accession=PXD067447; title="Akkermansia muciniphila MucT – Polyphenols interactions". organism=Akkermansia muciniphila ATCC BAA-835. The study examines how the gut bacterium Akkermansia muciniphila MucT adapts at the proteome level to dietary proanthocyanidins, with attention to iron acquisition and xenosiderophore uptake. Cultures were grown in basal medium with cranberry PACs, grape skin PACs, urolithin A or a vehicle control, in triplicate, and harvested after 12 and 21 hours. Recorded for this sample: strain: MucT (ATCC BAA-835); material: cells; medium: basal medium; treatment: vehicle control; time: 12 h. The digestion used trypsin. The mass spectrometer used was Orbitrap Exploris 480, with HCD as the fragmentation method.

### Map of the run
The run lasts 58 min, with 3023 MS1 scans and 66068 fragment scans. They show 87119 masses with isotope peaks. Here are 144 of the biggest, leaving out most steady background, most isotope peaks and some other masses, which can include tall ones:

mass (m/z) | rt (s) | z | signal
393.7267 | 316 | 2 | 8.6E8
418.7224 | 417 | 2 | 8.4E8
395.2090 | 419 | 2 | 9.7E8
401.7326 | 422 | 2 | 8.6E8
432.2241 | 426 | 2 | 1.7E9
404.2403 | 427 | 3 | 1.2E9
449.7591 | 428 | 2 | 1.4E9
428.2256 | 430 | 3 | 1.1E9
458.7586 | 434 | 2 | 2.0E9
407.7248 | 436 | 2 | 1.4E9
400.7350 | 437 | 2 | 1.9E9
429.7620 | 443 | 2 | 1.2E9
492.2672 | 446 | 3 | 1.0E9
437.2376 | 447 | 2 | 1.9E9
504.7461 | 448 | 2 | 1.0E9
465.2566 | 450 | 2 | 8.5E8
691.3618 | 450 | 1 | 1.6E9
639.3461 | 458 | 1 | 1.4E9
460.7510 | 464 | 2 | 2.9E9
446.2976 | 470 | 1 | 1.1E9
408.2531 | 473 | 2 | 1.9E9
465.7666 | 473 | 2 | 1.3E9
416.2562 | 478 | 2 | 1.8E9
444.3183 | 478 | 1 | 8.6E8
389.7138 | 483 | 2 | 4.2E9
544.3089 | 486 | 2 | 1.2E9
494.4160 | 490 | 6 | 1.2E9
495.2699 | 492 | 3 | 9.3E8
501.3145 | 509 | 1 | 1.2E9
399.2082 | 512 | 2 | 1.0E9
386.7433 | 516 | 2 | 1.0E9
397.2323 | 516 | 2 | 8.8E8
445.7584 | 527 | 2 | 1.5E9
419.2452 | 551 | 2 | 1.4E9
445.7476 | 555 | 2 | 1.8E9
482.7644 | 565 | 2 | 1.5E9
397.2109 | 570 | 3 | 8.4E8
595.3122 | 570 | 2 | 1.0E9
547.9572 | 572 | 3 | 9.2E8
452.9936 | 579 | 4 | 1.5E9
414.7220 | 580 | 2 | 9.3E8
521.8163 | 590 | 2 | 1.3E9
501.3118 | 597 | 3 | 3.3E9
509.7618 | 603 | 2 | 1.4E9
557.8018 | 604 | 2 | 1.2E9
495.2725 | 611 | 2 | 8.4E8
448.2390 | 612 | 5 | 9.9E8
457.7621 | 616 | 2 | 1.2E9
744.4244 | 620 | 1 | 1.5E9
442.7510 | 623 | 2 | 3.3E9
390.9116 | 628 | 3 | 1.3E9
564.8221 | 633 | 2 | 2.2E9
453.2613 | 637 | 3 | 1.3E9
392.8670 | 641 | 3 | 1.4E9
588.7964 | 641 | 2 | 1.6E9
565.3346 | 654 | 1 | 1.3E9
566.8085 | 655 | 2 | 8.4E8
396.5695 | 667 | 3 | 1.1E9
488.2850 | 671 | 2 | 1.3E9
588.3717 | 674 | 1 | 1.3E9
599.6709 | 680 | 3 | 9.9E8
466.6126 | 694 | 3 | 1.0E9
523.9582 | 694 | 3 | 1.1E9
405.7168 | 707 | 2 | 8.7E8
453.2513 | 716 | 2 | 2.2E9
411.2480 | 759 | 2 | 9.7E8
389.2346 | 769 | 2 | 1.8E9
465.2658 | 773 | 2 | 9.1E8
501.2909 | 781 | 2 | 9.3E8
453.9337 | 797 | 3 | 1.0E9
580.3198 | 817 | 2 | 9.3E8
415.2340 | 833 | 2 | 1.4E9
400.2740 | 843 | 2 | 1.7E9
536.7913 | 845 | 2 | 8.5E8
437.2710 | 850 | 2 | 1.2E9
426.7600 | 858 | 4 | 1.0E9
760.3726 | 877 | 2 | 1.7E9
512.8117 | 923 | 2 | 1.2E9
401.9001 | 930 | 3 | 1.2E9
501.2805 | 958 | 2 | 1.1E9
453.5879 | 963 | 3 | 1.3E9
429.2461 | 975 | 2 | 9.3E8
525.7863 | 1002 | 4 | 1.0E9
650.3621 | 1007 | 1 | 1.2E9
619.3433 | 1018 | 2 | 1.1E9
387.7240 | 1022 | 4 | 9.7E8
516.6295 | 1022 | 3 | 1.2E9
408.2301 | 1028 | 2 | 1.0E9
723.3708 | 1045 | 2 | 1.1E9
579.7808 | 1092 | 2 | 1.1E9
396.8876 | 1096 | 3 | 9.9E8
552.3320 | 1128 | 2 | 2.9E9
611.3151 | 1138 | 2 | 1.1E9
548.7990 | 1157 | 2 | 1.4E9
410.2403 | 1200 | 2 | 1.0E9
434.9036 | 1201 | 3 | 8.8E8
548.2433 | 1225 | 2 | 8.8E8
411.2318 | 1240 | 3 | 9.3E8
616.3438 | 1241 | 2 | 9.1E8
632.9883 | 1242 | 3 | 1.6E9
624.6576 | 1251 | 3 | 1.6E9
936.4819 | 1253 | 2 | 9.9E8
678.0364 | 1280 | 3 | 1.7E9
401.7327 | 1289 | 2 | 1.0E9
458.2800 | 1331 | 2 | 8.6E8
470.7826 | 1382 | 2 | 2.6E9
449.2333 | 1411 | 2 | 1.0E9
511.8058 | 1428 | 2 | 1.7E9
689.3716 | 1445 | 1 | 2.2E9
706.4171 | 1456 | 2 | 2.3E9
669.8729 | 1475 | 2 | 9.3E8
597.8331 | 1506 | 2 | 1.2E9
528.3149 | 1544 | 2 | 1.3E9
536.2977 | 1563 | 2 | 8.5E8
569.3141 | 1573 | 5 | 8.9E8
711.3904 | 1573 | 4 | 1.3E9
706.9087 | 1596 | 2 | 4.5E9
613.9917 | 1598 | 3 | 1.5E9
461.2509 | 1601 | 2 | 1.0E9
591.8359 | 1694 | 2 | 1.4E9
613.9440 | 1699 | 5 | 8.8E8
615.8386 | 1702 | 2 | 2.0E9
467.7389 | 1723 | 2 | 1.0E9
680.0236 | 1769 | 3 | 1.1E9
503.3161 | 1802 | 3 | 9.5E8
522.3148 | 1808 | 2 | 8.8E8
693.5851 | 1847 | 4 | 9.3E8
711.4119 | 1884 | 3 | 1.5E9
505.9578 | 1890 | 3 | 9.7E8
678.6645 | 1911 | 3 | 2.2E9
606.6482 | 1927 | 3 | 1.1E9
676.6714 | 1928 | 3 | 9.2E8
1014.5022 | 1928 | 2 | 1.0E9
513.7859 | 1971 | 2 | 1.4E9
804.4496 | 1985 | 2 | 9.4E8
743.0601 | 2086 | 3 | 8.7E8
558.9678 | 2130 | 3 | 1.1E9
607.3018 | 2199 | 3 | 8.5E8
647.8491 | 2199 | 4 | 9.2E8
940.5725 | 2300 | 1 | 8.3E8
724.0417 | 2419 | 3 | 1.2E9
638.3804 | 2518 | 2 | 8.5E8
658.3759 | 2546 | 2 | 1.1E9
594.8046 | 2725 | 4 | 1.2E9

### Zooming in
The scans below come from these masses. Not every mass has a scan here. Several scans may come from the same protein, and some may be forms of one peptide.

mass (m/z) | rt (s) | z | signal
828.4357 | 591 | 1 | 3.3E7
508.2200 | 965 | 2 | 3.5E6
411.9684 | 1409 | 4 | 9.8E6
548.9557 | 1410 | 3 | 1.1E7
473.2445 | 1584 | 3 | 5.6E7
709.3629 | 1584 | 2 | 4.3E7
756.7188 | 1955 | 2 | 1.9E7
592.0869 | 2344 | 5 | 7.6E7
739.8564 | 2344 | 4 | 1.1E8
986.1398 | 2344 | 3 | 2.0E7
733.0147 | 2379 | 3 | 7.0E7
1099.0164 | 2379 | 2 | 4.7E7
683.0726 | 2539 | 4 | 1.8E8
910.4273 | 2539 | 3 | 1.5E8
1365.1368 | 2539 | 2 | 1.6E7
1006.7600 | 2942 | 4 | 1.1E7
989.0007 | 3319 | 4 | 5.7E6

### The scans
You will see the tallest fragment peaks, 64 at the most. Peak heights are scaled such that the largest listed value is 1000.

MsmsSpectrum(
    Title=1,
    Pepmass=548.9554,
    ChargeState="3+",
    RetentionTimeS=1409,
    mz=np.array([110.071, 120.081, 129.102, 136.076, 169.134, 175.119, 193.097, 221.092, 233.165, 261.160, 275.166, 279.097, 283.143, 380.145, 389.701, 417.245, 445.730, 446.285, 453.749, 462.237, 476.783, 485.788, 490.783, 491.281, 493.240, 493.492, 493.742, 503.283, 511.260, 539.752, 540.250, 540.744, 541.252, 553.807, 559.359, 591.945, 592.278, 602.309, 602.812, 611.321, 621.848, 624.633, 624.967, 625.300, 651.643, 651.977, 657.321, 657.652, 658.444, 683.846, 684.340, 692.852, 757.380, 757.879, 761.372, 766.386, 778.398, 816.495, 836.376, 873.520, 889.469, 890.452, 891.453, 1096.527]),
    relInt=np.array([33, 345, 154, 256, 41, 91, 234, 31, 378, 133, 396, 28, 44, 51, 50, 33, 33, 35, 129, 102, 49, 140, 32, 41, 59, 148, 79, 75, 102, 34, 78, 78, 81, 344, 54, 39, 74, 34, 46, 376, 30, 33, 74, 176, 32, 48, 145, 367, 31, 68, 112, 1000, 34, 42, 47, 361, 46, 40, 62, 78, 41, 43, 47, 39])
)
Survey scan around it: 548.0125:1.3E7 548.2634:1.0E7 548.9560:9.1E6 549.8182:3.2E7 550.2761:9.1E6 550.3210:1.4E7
Top candidate: LFYDTVKGGDFRAR
Probability: 0.99
Source protein: succinate dehydrogenase (Amuc_0985, B2UQS9)
Marked peaks: 120.081 [imm(F)], 136.076 [imm(Y)], 175.119 [y(1)], 233.165 [a(2)], 261.160 [b(2)], 275.166 [y(4)²⁺], 279.097 [int(YD)], 380.145 [int(YDT)], 389.701 [y(7)²⁺], 453.749 [y(8)²⁺], 462.237 [y(12)³⁺], 503.283 [y(9)²⁺], 511.260 [y(13)³⁺], 540.250 [b(10)-NH3²⁺], 553.807 [y(10)²⁺], 602.812 [y(11)-NH3²⁺], 611.321 [y(11)²⁺], 683.846 [y(12)-H2O²⁺], 684.340 [y(12)-NH3²⁺], 692.852 [y(12)²⁺], 757.380 [y(13)-H2O²⁺], 757.879 [y(13)-NH3²⁺], 761.372 [y(7)-NH3], 766.386 [y(13)²⁺], 778.398 [y(7)], 889.469 [y(8)-NH3], 1096.527 [b(10)]

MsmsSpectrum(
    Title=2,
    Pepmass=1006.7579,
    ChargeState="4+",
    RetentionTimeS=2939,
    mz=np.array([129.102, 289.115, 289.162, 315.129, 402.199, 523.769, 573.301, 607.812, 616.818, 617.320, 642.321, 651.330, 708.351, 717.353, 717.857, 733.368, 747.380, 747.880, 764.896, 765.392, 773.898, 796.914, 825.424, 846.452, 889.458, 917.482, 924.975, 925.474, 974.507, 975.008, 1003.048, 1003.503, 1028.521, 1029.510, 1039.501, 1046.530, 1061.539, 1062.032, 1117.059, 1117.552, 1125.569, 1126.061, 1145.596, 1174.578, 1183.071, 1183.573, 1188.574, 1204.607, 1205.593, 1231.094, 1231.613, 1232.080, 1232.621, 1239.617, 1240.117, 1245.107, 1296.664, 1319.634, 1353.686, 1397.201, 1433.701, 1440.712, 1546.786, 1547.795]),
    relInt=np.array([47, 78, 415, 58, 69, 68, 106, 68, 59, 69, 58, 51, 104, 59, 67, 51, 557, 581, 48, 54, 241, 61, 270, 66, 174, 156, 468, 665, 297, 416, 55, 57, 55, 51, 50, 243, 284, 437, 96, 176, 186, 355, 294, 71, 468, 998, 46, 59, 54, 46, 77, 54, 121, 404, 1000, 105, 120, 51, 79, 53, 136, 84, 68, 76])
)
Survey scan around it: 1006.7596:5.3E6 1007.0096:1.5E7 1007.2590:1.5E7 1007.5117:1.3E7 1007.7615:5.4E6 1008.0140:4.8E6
Top candidate: EANVYRLAEVSSNIIDQC[+71.0371]VAQGVPFGREYGGLLDNR
Probability: 0.75
Source protein: succinate dehydrogenase (Amuc_0985, B2UQS9), if the peptide is right
Marked peaks: 289.115 [int(SSN)], 289.162 [y(2)], 315.129 [b(3)], 402.199 [int(SSNI)], 523.769 [b(9)²⁺], 573.301 [b(10)²⁺], 607.812 [b(11)-H2O²⁺], 616.818 [b(11)²⁺], 617.320 [b(11)²⁺+i], 651.330 [b(12)-H2O²⁺], 708.351 [b(13)-H2O²⁺], 717.353 [b(13)²⁺], 717.857 [b(13)²⁺+i], 733.368 [b(6)], 747.380 [y(13)²⁺], 747.880 [y(13)²⁺+i], 764.896 [b(14)-H2O²⁺], 765.392 [b(14)-NH3²⁺], 773.898 [b(14)²⁺], 796.914 [y(14)²⁺], 825.424 [y(15)²⁺], 846.452 [b(7)], 889.458 [y(16)²⁺], 917.482 [b(8)], 924.975 [y(17)²⁺], 925.474 [y(17)²⁺+i], 974.507 [y(18)²⁺], 975.008 [y(18)²⁺+i], 1028.521 [b(9)-H2O], 1029.510 [b(9)-NH3], 1046.530 [b(9)], 1061.539 [y(19)²⁺], 1062.032 [y(19)²⁺+i], 1117.059 [y(20)-NH3²⁺], 1117.552 [y(20)-NH3²⁺+i], 1125.569 [y(20)²⁺], 1126.061 [y(20)²⁺+i], 1145.596 [b(10)], 1183.071 [y(21)²⁺], 1183.573 [y(21)²⁺+i], 1231.094 [y(22)-NH3²⁺], 1231.613 [y(11)-H2O], 1232.621 [b(11)], 1239.617 [y(22)²⁺], 1240.117 [y(22)²⁺+i], 1433.701 [b(13)], 1546.786 [b(14)], 1547.795 [b(14)+i]

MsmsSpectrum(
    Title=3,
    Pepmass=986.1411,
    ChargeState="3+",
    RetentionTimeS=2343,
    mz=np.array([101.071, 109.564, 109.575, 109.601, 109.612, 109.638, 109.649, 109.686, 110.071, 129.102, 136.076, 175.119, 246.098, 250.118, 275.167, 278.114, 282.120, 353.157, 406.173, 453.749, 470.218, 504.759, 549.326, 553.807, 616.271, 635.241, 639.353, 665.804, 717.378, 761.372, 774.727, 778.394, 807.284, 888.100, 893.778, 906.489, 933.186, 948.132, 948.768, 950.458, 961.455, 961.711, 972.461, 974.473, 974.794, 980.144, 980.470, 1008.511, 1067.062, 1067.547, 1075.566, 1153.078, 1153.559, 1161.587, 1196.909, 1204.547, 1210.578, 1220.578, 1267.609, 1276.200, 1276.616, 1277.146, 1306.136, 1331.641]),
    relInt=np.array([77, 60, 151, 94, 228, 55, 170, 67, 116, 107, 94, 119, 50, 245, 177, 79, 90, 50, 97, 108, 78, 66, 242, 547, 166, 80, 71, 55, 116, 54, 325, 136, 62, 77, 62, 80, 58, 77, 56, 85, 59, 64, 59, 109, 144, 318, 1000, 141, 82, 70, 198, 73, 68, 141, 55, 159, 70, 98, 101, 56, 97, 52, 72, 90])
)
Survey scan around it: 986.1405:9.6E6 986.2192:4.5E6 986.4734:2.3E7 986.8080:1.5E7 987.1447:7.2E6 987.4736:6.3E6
Compared with scan 1, this peptide measures about 1311.56 Da heavier. The peaks in common include scan 1's y(1), y(4)²⁺, y(7), y(8)²⁺ and y(10)²⁺.
Top candidate: NYQNDGDSVYRLFYDTVKGGDFRAR
Probability: 0.90
Source protein: succinate dehydrogenase (Amuc_0985, B2UQS9)
Marked peaks: 101.071 [imm(Q)], 136.076 [imm(Y)], 175.119 [y(1)], 250.118 [a(2)], 275.167 [y(4)²⁺], 278.114 [b(2)], 406.173 [b(3)], 453.749 [y(8)²⁺], 549.326 [y(4)], 553.807 [y(10)²⁺], 635.241 [b(5)], 761.372 [y(7)-NH3], 778.394 [y(7)], 807.284 [b(7)], 906.489 [y(8)], 980.470 [parent-NH3³⁺], 1075.566 [y(18)²⁺], 1153.078 [y(20)-NH3²⁺], 1161.587 [y(20)²⁺], 1204.547 [b(21)²⁺], 1210.578 [y(21)-NH3²⁺], 1267.609 [y(22)-NH3²⁺], 1331.641 [y(23)-NH3²⁺]

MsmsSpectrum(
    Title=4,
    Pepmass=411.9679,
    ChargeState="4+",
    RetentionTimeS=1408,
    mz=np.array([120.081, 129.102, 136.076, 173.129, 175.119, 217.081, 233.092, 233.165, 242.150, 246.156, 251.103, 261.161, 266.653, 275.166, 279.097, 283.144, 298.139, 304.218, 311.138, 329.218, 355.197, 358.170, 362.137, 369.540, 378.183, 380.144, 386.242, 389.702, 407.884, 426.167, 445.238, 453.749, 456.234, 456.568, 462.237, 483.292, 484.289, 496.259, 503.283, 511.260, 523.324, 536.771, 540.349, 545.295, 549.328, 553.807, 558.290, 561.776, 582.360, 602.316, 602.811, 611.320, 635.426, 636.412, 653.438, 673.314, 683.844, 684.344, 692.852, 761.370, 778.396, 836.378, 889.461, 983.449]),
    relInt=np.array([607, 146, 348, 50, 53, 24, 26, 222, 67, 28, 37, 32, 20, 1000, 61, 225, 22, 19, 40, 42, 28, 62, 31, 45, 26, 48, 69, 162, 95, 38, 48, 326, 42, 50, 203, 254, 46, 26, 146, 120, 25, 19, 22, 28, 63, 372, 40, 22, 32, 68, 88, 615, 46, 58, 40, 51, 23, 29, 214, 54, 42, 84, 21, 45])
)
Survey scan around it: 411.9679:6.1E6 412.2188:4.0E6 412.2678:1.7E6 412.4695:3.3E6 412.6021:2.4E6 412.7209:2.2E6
Same neutral mass as scan 1, at another charge and at about the same time. Shared peaks include that scan's y(7)²⁺, y(8)²⁺, y(9)²⁺, y(10)²⁺, y(11)²⁺, y(12)²⁺, y(12)³⁺ and y(13)³⁺.
Top candidate: LFYDTVKGGDFRAR
Probability: 0.99
Source protein: succinate dehydrogenase (Amuc_0985, B2UQS9)
Marked peaks: 120.081 [imm(F)], 136.076 [imm(Y)], 175.119 [y(1)], 217.081 [int(DT)], 233.165 [a(2)], 246.156 [y(2)], 251.103 [int(YD-CO)], 261.161 [b(2)], 266.653 [y(4)-NH3²⁺], 275.166 [y(4)²⁺], 279.097 [int(YD)], 283.144 [int(FY-CO)], 311.138 [int(FY)], 329.218 [int(TVK)], 358.170 [int(KGGD)], 362.137 [int(YDT-H2O)], 369.540 [y(10)³⁺], 380.144 [int(YDT)], 389.702 [y(7)²⁺], 407.884 [y(11)³⁺], 426.167 [int(FYD)], 445.238 [y(8)-NH3²⁺], 453.749 [y(8)²⁺], 462.237 [y(12)³⁺], 503.283 [y(9)²⁺], 511.260 [y(13)³⁺], 545.295 [y(10)-NH3²⁺], 549.328 [y(4)], 553.807 [y(10)²⁺], 602.316 [y(11)-H2O²⁺], 602.811 [y(11)-NH3²⁺], 611.320 [y(11)²⁺], 683.844 [y(12)-H2O²⁺], 684.344 [y(12)-NH3²⁺], 692.852 [y(12)²⁺], 761.370 [y(7)-NH3], 778.396 [y(7)], 889.461 [y(8)-NH3]
Likely co-fragmented peptide: QKLLGIVPPAAK [z=3] - 386.242 [y(4)], 483.292 [y(5)], 540.349 [b(5)], 582.360 [y(6)], 653.438 [b(6)]

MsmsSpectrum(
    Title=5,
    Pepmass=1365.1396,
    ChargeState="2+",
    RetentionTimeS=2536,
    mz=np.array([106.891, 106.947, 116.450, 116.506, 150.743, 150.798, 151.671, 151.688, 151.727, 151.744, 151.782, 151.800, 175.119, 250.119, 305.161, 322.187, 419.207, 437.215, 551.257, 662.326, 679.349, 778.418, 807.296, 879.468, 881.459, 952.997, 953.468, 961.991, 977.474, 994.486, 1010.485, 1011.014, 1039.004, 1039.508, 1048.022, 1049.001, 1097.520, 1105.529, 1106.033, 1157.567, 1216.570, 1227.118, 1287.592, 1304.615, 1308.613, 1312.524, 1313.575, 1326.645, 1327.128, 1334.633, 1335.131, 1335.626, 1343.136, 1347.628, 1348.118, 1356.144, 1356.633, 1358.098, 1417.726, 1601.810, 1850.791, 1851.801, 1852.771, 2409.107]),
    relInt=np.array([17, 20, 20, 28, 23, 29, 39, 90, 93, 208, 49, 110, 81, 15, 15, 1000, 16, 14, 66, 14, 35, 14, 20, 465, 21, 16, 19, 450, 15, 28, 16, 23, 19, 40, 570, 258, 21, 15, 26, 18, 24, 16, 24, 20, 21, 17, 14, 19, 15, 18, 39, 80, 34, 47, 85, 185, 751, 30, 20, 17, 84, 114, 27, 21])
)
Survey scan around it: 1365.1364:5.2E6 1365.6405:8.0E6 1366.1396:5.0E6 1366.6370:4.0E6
Relative to scan 3, the neutral mass is about 227.14 Da lighter. Recurring here: that scan's b(7) and y(1). Shifted by that mass, divided by the ion's charge: scan 3's y(4) to 322.187 (y(2) here), y(7) to 551.257 (y(5) here), y(8) to 679.349 (y(6) here), y(18)²⁺ to 961.991 (y(16)²⁺ here), y(20)²⁺ to 1048.022 (y(18)²⁺ here).
Top candidate: NYQNDGDSVYRLFYDTVKGGDFR
Probability: 0.99
Source protein: succinate dehydrogenase (Amuc_0985, B2UQS9)
Marked peaks: 175.119 [y(1)], 250.119 [a(2)], 305.161 [y(2)-NH3], 322.187 [y(2)], 419.207 [y(3)-H2O], 437.215 [y(3)], 551.257 [y(5)], 662.326 [y(6)-NH3], 679.349 [y(6)], 778.418 [y(7)], 807.296 [b(7)], 879.468 [y(8)], 952.997 [y(16)-H2O²⁺], 953.468 [y(16)-NH3²⁺], 961.991 [y(16)²⁺], 977.474 [y(9)-NH3], 994.486 [y(9)], 1010.485 [y(17)-H2O²⁺], 1039.004 [y(18)-H2O²⁺], 1039.508 [y(18)-NH3²⁺], 1048.022 [y(18)²⁺], 1105.529 [y(19)²⁺], 1106.033 [y(19)²⁺+i], 1157.567 [y(10)], 1287.592 [y(11)-NH3], 1304.615 [y(11)], 1356.144 [parent-H2O²⁺], 1356.633 [parent-NH3²⁺], 1417.726 [y(12)], 1850.791 [b(15)], 1851.801 [b(15)+i]

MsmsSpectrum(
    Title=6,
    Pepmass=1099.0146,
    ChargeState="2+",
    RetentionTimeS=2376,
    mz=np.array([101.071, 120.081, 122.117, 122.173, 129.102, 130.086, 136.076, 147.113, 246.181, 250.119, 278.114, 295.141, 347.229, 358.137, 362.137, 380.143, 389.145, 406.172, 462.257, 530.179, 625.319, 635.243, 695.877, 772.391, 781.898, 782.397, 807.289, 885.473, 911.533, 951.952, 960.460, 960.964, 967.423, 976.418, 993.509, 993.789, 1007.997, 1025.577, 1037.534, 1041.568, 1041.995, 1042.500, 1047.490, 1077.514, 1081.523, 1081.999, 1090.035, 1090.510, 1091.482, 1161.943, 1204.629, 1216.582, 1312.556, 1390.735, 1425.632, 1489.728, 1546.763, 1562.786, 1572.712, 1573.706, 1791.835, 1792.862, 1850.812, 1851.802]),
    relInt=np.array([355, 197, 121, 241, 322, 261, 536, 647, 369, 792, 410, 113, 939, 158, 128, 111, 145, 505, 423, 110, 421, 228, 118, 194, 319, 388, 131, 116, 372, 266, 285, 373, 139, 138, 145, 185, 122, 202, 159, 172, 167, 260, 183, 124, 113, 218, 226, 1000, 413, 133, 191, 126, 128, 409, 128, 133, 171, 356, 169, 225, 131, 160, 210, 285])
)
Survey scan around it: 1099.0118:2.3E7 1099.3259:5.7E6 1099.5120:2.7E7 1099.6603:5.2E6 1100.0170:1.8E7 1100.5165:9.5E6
Compared with scan 5, this peptide measures about 532.25 Da lighter. Shared peaks include that scan's b(7) and b(15). Shifted by that mass, divided by the ion's charge: scan 5's y(10) to 625.319 (y(5) here), y(12) to 885.473 (y(7) here), y(16)²⁺ to 695.877 (y(11)²⁺ here), y(18)²⁺ to 781.898 (y(13)²⁺ here).
Top candidate: NYQNDGDSVYRLFYDTVK
Probability: 0.99
Source protein: succinate dehydrogenase (Amuc_0985, B2UQS9)
Marked peaks: 101.071 [imm(Q)], 120.081 [imm(F)], 129.102 [y(1)-H2O], 130.086 [y(1)-NH3], 136.076 [imm(Y)], 147.113 [y(1)], 246.181 [y(2)], 250.119 [a(2)], 278.114 [b(2)], 347.229 [y(3)], 358.137 [int(QND)], 362.137 [int(YDT-H2O)], 380.143 [int(YDT)], 389.145 [b(3)-NH3], 406.172 [b(3)], 462.257 [y(4)], 625.319 [y(5)], 635.243 [b(5)], 695.877 [y(11)²⁺], 772.391 [y(6)], 781.898 [y(13)²⁺], 782.397 [y(13)²⁺+i], 807.289 [b(7)], 885.473 [y(7)], 951.952 [y(16)-NH3²⁺], 960.460 [y(16)²⁺], 960.964 [y(16)²⁺+i], 967.423 [b(16)-H2O²⁺], 976.418 [b(16)²⁺], 1041.568 [y(8)], 1041.995 [y(17)²⁺], 1042.500 [y(17)²⁺+i], 1090.510 [parent-NH3²⁺], 1204.629 [y(9)], 1312.556 [b(11)], 1390.735 [y(11)], 1425.632 [b(12)], 1562.786 [y(13)], 1572.712 [b(13)], 1573.706 [b(13)+i], 1850.812 [b(15)], 1851.802 [b(15)+i]

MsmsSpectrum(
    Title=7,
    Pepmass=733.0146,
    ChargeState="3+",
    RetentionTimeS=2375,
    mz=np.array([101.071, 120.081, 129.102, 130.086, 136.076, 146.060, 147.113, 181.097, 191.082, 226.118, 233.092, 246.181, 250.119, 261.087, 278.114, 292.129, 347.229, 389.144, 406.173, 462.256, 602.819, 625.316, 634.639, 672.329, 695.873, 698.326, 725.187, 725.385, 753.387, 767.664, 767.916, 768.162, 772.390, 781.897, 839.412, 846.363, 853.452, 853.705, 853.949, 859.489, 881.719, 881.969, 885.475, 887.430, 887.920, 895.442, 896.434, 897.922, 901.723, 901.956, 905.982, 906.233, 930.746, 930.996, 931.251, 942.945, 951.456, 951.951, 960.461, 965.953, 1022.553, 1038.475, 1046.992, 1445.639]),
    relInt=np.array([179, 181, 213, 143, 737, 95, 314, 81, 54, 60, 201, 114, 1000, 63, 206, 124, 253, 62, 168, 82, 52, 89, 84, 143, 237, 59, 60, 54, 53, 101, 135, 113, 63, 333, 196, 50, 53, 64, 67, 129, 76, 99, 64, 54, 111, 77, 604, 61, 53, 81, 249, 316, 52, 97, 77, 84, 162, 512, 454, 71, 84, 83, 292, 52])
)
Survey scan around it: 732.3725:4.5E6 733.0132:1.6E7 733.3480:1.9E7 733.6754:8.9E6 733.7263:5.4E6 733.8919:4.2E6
Same neutral mass as scan 6, at another charge and at about the same time. Recurring here: scan 6's y(3), y(4), y(5), y(6), y(7), y(11)²⁺, y(13)²⁺ and y(16)²⁺.
Top candidate: NYQNDGDSVYRLFYDTVK
Probability: 0.99
Source protein: succinate dehydrogenase (Amuc_0985, B2UQS9)
Marked peaks: 101.071 [imm(Q)], 120.081 [imm(F)], 129.102 [y(1)-H2O], 130.086 [y(1)-NH3], 136.076 [imm(Y)], 147.113 [y(1)], 246.181 [y(2)], 250.119 [a(2)], 261.087 [b(2)-NH3], 278.114 [b(2)], 292.129 [int(YQ)], 347.229 [y(3)], 389.144 [b(3)-NH3], 406.173 [b(3)], 462.256 [y(4)], 602.819 [y(9)²⁺], 625.316 [y(5)], 695.873 [y(11)²⁺], 753.387 [y(12)²⁺], 772.390 [y(6)], 781.897 [y(13)²⁺], 839.412 [y(14)²⁺], 885.475 [y(7)], 887.430 [y(15)-H2O²⁺], 887.920 [y(15)-NH3²⁺], 896.434 [y(15)²⁺], 951.456 [y(16)-H2O²⁺], 951.951 [y(16)-NH3²⁺], 960.461 [y(16)²⁺]

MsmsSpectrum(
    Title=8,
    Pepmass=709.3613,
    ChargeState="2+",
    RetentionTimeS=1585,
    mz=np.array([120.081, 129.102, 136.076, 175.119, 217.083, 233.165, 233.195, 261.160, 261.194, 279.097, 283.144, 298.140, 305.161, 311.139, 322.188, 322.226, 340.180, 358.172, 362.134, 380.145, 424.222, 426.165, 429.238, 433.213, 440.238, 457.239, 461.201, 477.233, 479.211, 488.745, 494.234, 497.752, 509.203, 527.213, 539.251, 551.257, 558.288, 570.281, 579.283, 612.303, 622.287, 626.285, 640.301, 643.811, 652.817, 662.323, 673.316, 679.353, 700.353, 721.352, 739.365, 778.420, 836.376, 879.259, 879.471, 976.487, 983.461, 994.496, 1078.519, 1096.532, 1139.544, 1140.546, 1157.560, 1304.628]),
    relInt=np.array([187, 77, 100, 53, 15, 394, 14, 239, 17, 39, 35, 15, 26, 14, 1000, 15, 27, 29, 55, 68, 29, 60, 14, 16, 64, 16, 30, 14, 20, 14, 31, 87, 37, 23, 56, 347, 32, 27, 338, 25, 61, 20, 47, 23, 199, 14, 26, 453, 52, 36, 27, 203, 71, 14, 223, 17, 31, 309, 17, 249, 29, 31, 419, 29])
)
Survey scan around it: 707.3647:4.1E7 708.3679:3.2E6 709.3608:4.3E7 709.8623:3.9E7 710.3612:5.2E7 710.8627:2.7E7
Compared with scan 4, this peptide measures about 227.13 Da lighter. The peaks in common include scan 4's b(2) and y(1). Shifted by that mass, divided by the ion's charge: scan 4's y(4) to 322.188 (y(2) here), y(7) to 551.257 (y(5) here), y(8)²⁺ to 340.180 (y(6)²⁺ here), y(10)²⁺ to 440.238 (y(8)²⁺ here), y(11)²⁺ to 497.752 (y(9)²⁺ here).
Top candidate: LFYDTVKGGDFR
Probability: 0.99
Source protein: succinate dehydrogenase (Amuc_0985, B2UQS9)
Marked peaks: 120.081 [imm(F)], 136.076 [imm(Y)], 175.119 [y(1)], 217.083 [int(DT)], 233.165 [a(2)], 261.160 [b(2)], 279.097 [int(YD)], 283.144 [int(FY-CO)], 305.161 [y(2)-NH3], 311.139 [int(FY)], 322.188 [y(2)], 340.180 [y(6)²⁺], 358.172 [int(KGGD)], 362.134 [int(YDT-H2O)], 380.145 [int(YDT)], 424.222 [b(3)], 426.165 [int(FYD)], 440.238 [y(8)²⁺], 479.211 [int(YDTV)], 488.745 [y(9)-H2O²⁺], 494.234 [y(4)], 497.752 [y(9)²⁺], 527.213 [int(FYDT)], 539.251 [b(4)], 551.257 [y(5)], 570.281 [y(10)-H2O²⁺], 579.283 [y(10)²⁺], 612.303 [a(5)], 622.287 [b(5)-H2O], 640.301 [b(5)], 643.811 [y(11)-H2O²⁺], 652.817 [y(11)²⁺], 662.323 [y(6)-NH3], 679.353 [y(6)], 700.353 [parent-H2O²⁺], 721.352 [b(6)-H2O], 739.365 [b(6)], 778.420 [y(7)], 879.471 [y(8)], 976.487 [y(9)-H2O], 994.496 [y(9)], 1078.519 [b(10)-H2O], 1096.532 [b(10)], 1139.544 [y(10)-H2O], 1140.546 [y(10)-H2O+i], 1157.560 [y(10)], 1304.628 [y(11)]

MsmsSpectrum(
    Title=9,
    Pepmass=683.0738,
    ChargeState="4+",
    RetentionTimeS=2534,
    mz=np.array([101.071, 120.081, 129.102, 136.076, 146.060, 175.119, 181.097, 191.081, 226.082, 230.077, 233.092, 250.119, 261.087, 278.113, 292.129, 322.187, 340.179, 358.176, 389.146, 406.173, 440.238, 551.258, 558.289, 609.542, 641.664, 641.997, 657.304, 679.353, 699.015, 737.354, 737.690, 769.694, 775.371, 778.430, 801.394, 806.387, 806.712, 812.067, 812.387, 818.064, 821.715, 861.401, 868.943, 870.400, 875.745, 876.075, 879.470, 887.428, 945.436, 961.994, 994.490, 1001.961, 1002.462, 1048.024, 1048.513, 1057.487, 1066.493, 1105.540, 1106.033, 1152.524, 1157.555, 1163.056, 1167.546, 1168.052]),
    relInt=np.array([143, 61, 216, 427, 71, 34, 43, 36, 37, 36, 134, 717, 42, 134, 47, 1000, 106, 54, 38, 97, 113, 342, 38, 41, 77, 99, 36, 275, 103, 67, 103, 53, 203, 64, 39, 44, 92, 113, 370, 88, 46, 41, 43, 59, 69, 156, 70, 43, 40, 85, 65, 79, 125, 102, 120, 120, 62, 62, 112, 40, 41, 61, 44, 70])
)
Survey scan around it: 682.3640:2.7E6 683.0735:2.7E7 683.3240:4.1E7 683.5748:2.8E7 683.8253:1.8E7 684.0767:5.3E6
The same neutral mass as scan 5, at another charge and at about the same time. Shared peaks include that scan's y(5), y(6), y(8), y(9), y(10), y(16)²⁺, y(18)²⁺ and y(19)²⁺.
Top candidate: NYQNDGDSVYRLFYDTVKGGDFR
Probability: 0.99
Source protein: succinate dehydrogenase (Amuc_0985, B2UQS9)
Marked peaks: 101.071 [imm(Q)], 120.081 [imm(F)], 136.076 [imm(Y)], 175.119 [y(1)], 230.077 [int(ND)], 250.119 [a(2)], 261.087 [b(2)-NH3], 278.113 [b(2)], 292.129 [int(YQ)], 322.187 [y(2)], 340.179 [y(6)²⁺], 389.146 [b(3)-NH3], 406.173 [b(3)], 440.238 [y(8)²⁺], 551.258 [y(5)], 641.664 [y(16)³⁺], 641.997 [y(16)³⁺+i], 679.353 [y(6)], 699.015 [y(18)³⁺], 737.354 [y(19)³⁺], 737.690 [y(19)³⁺+i], 775.371 [y(20)³⁺], 818.064 [y(21)³⁺], 868.943 [y(14)²⁺], 879.470 [y(8)], 961.994 [y(16)²⁺], 994.490 [y(9)], 1048.024 [y(18)²⁺], 1105.540 [y(19)²⁺], 1106.033 [y(19)²⁺+i], 1157.555 [y(10)]

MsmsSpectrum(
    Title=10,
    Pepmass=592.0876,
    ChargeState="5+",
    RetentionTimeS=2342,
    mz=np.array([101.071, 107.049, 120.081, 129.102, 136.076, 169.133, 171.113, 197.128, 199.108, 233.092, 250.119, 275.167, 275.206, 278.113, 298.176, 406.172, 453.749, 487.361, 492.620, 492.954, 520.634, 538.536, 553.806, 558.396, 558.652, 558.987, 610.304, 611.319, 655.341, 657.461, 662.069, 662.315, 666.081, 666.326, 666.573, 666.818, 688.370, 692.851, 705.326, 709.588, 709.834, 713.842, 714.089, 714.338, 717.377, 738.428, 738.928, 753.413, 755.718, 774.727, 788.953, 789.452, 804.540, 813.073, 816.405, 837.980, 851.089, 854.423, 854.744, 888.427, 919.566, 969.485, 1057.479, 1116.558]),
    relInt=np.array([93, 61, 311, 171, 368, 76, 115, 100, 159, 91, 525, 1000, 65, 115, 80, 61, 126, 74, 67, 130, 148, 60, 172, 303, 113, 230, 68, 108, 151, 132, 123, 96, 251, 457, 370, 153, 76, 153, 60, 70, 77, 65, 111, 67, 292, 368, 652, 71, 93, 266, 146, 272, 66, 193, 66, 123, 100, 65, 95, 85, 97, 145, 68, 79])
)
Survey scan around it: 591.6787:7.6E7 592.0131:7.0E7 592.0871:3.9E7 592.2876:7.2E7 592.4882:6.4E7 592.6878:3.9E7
The same neutral mass as scan 3, at another charge and at about the same time. Recurring here: that scan's b(2), b(3), y(4)²⁺, y(8)²⁺ and y(10)²⁺.
Top candidate: NYQNDGDSVYRLFYDTVKGGDFRAR
Probability: 0.99
Source protein: succinate dehydrogenase (Amuc_0985, B2UQS9)
Marked peaks: 101.071 [imm(Q)], 120.081 [imm(F)], 136.076 [imm(Y)], 250.119 [a(2)], 275.167 [y(4)²⁺], 278.113 [b(2)], 406.172 [b(3)], 453.749 [y(8)²⁺], 553.806 [y(10)²⁺], 611.319 [y(11)²⁺], 655.341 [y(16)³⁺], 688.370 [y(17)³⁺], 692.851 [y(12)²⁺], 717.377 [y(18)³⁺], 755.718 [y(19)³⁺], 774.727 [y(20)³⁺], 813.073 [y(21)³⁺], 851.089 [y(22)³⁺]
Likely co-fragmented peptide: VPTPTGSLTDFVAVLKK [z=3] - 197.128 [b(2)], 275.206 [y(2)], 298.176 [b(3)], 487.361 [y(4)], 558.396 [y(5)], 657.461 [y(6)], 753.413 [b(8)], 919.566 [y(8)], 969.485 [b(10)], 1116.558 [b(11)]

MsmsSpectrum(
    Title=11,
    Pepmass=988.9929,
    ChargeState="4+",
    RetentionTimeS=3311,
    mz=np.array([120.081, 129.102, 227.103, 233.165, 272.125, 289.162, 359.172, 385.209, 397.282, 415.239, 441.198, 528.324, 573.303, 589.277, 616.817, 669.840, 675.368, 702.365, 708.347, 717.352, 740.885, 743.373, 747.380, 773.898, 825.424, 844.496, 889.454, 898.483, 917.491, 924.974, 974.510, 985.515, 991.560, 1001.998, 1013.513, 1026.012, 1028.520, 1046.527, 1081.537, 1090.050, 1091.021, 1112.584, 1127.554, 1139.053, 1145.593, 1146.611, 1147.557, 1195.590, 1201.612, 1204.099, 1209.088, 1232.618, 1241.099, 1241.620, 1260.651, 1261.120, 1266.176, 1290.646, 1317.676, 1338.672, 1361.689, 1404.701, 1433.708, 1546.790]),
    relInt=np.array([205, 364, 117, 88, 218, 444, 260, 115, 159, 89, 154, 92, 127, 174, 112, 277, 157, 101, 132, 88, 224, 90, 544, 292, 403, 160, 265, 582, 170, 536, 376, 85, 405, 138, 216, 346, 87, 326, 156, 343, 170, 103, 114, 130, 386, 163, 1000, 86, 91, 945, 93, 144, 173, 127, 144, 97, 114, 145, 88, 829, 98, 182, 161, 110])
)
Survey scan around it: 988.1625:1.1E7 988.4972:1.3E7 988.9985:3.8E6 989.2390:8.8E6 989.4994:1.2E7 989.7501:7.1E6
Top candidate: EANVYRLAEVSSNIIDQCVAQGVPFGREYGGLLDNR
Probability: 0.90
Source protein: succinate dehydrogenase (Amuc_0985, B2UQS9)
Marked peaks: 120.081 [imm(F)], 289.162 [y(2)], 573.303 [b(10)²⁺], 616.817 [b(11)²⁺], 708.347 [b(13)-H2O²⁺], 717.352 [b(13)²⁺], 747.380 [y(13)²⁺], 773.898 [b(14)²⁺], 825.424 [y(15)²⁺], 889.454 [y(16)²⁺], 917.491 [b(8)], 924.974 [y(17)²⁺], 974.510 [y(18)²⁺], 1026.012 [y(19)²⁺], 1028.520 [b(9)-H2O], 1046.527 [b(9)], 1081.537 [y(20)-NH3²⁺], 1090.050 [y(20)²⁺], 1139.053 [y(21)-NH3²⁺], 1145.593 [b(10)], 1147.557 [y(21)²⁺], 1195.590 [y(22)-NH3²⁺], 1204.099 [y(22)²⁺], 1232.618 [b(11)], 1260.651 [y(23)²⁺], 1317.676 [y(24)²⁺], 1404.701 [y(26)²⁺], 1433.708 [b(13)], 1546.790 [b(14)]
Likely co-fragmented peptide: FIGVKEAVFPFNMFPEVDPVLGPEMR [z=3] - 589.277 [y(5)], 702.365 [y(6)], 844.496 [b(8)], 898.483 [y(8)], 991.560 [b(9)], 1013.513 [y(9)], 1112.584 [y(10)], 1241.620 [y(11)], 1338.672 [y(12)]

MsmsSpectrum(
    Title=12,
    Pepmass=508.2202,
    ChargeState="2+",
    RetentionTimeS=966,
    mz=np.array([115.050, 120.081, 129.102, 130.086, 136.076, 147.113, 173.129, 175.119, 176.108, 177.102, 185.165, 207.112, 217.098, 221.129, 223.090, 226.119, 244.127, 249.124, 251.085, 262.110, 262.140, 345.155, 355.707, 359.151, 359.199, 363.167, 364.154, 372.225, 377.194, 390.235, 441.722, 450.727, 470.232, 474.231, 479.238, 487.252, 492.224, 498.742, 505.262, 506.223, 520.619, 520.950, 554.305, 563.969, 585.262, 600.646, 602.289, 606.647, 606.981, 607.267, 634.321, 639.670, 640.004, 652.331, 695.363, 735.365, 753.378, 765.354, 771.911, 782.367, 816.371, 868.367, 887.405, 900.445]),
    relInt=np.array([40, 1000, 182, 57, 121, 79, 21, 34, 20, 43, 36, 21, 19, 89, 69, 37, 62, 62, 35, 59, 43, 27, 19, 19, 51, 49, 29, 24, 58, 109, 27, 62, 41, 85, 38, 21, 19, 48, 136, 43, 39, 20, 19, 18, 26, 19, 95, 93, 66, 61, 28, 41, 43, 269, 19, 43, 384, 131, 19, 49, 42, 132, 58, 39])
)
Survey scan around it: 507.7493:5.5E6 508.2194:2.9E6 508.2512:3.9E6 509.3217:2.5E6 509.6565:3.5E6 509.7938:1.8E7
Top candidate: FCYQDSPR
Probability: 0.99
Source protein: succinate dehydrogenase (Amuc_0985, B2UQS9)
Marked peaks: 120.081 [imm(F)], 136.076 [imm(Y)], 175.119 [y(1)], 223.090 [a(2)], 251.085 [b(2)], 359.199 [y(3)], 474.231 [y(4)], 585.262 [y(5)-NH3], 602.289 [y(5)], 765.354 [y(6)], 868.367 [y(7)]

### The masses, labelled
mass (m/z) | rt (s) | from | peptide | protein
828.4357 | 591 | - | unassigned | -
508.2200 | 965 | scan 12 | FCYQDSPR | succinate dehydrogenase (B2UQS9)
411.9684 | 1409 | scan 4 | LFYDTVKGGDFRAR | succinate dehydrogenase (B2UQS9)
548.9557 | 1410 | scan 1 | LFYDTVKGGDFRAR | succinate dehydrogenase (B2UQS9)
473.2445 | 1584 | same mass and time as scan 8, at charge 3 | LFYDTVKGGDFR | succinate dehydrogenase (B2UQS9)
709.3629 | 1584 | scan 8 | LFYDTVKGGDFR | succinate dehydrogenase (B2UQS9)
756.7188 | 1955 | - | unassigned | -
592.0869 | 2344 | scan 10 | NYQNDGDSVYRLFYDTVKGGDFRAR | succinate dehydrogenase (B2UQS9)
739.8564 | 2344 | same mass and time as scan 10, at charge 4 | NYQNDGDSVYRLFYDTVKGGDFRAR | succinate dehydrogenase (B2UQS9)
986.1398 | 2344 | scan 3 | NYQNDGDSVYRLFYDTVKGGDFRAR | succinate dehydrogenase (B2UQS9)
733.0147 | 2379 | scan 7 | NYQNDGDSVYRLFYDTVK | succinate dehydrogenase (B2UQS9)
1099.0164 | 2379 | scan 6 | NYQNDGDSVYRLFYDTVK | succinate dehydrogenase (B2UQS9)
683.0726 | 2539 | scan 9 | NYQNDGDSVYRLFYDTVKGGDFR | succinate dehydrogenase (B2UQS9)
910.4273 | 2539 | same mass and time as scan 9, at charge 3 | NYQNDGDSVYRLFYDTVKGGDFR | succinate dehydrogenase (B2UQS9)
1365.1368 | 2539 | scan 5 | NYQNDGDSVYRLFYDTVKGGDFR | succinate dehydrogenase (B2UQS9)
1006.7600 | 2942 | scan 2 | EANVYRLAEVSSNIIDQC[+71.0371]VAQGVPFGREYGGLLDNR (uncertain) | succinate dehydrogenase (B2UQS9), if the peptide is right
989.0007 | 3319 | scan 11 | EANVYRLAEVSSNIIDQCVAQGVPFGREYGGLLDNR | succinate dehydrogenase (B2UQS9)

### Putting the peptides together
- Scans 1, 3, 4, 5, 6, 7, 8, 9, 10, 11 and 12: 7 peptides of succinate dehydrogenase (Amuc_0985, B2UQS9). These scans cover residues 70-77 and 93-153 of its 652 residues. Scan 2 may belong here too.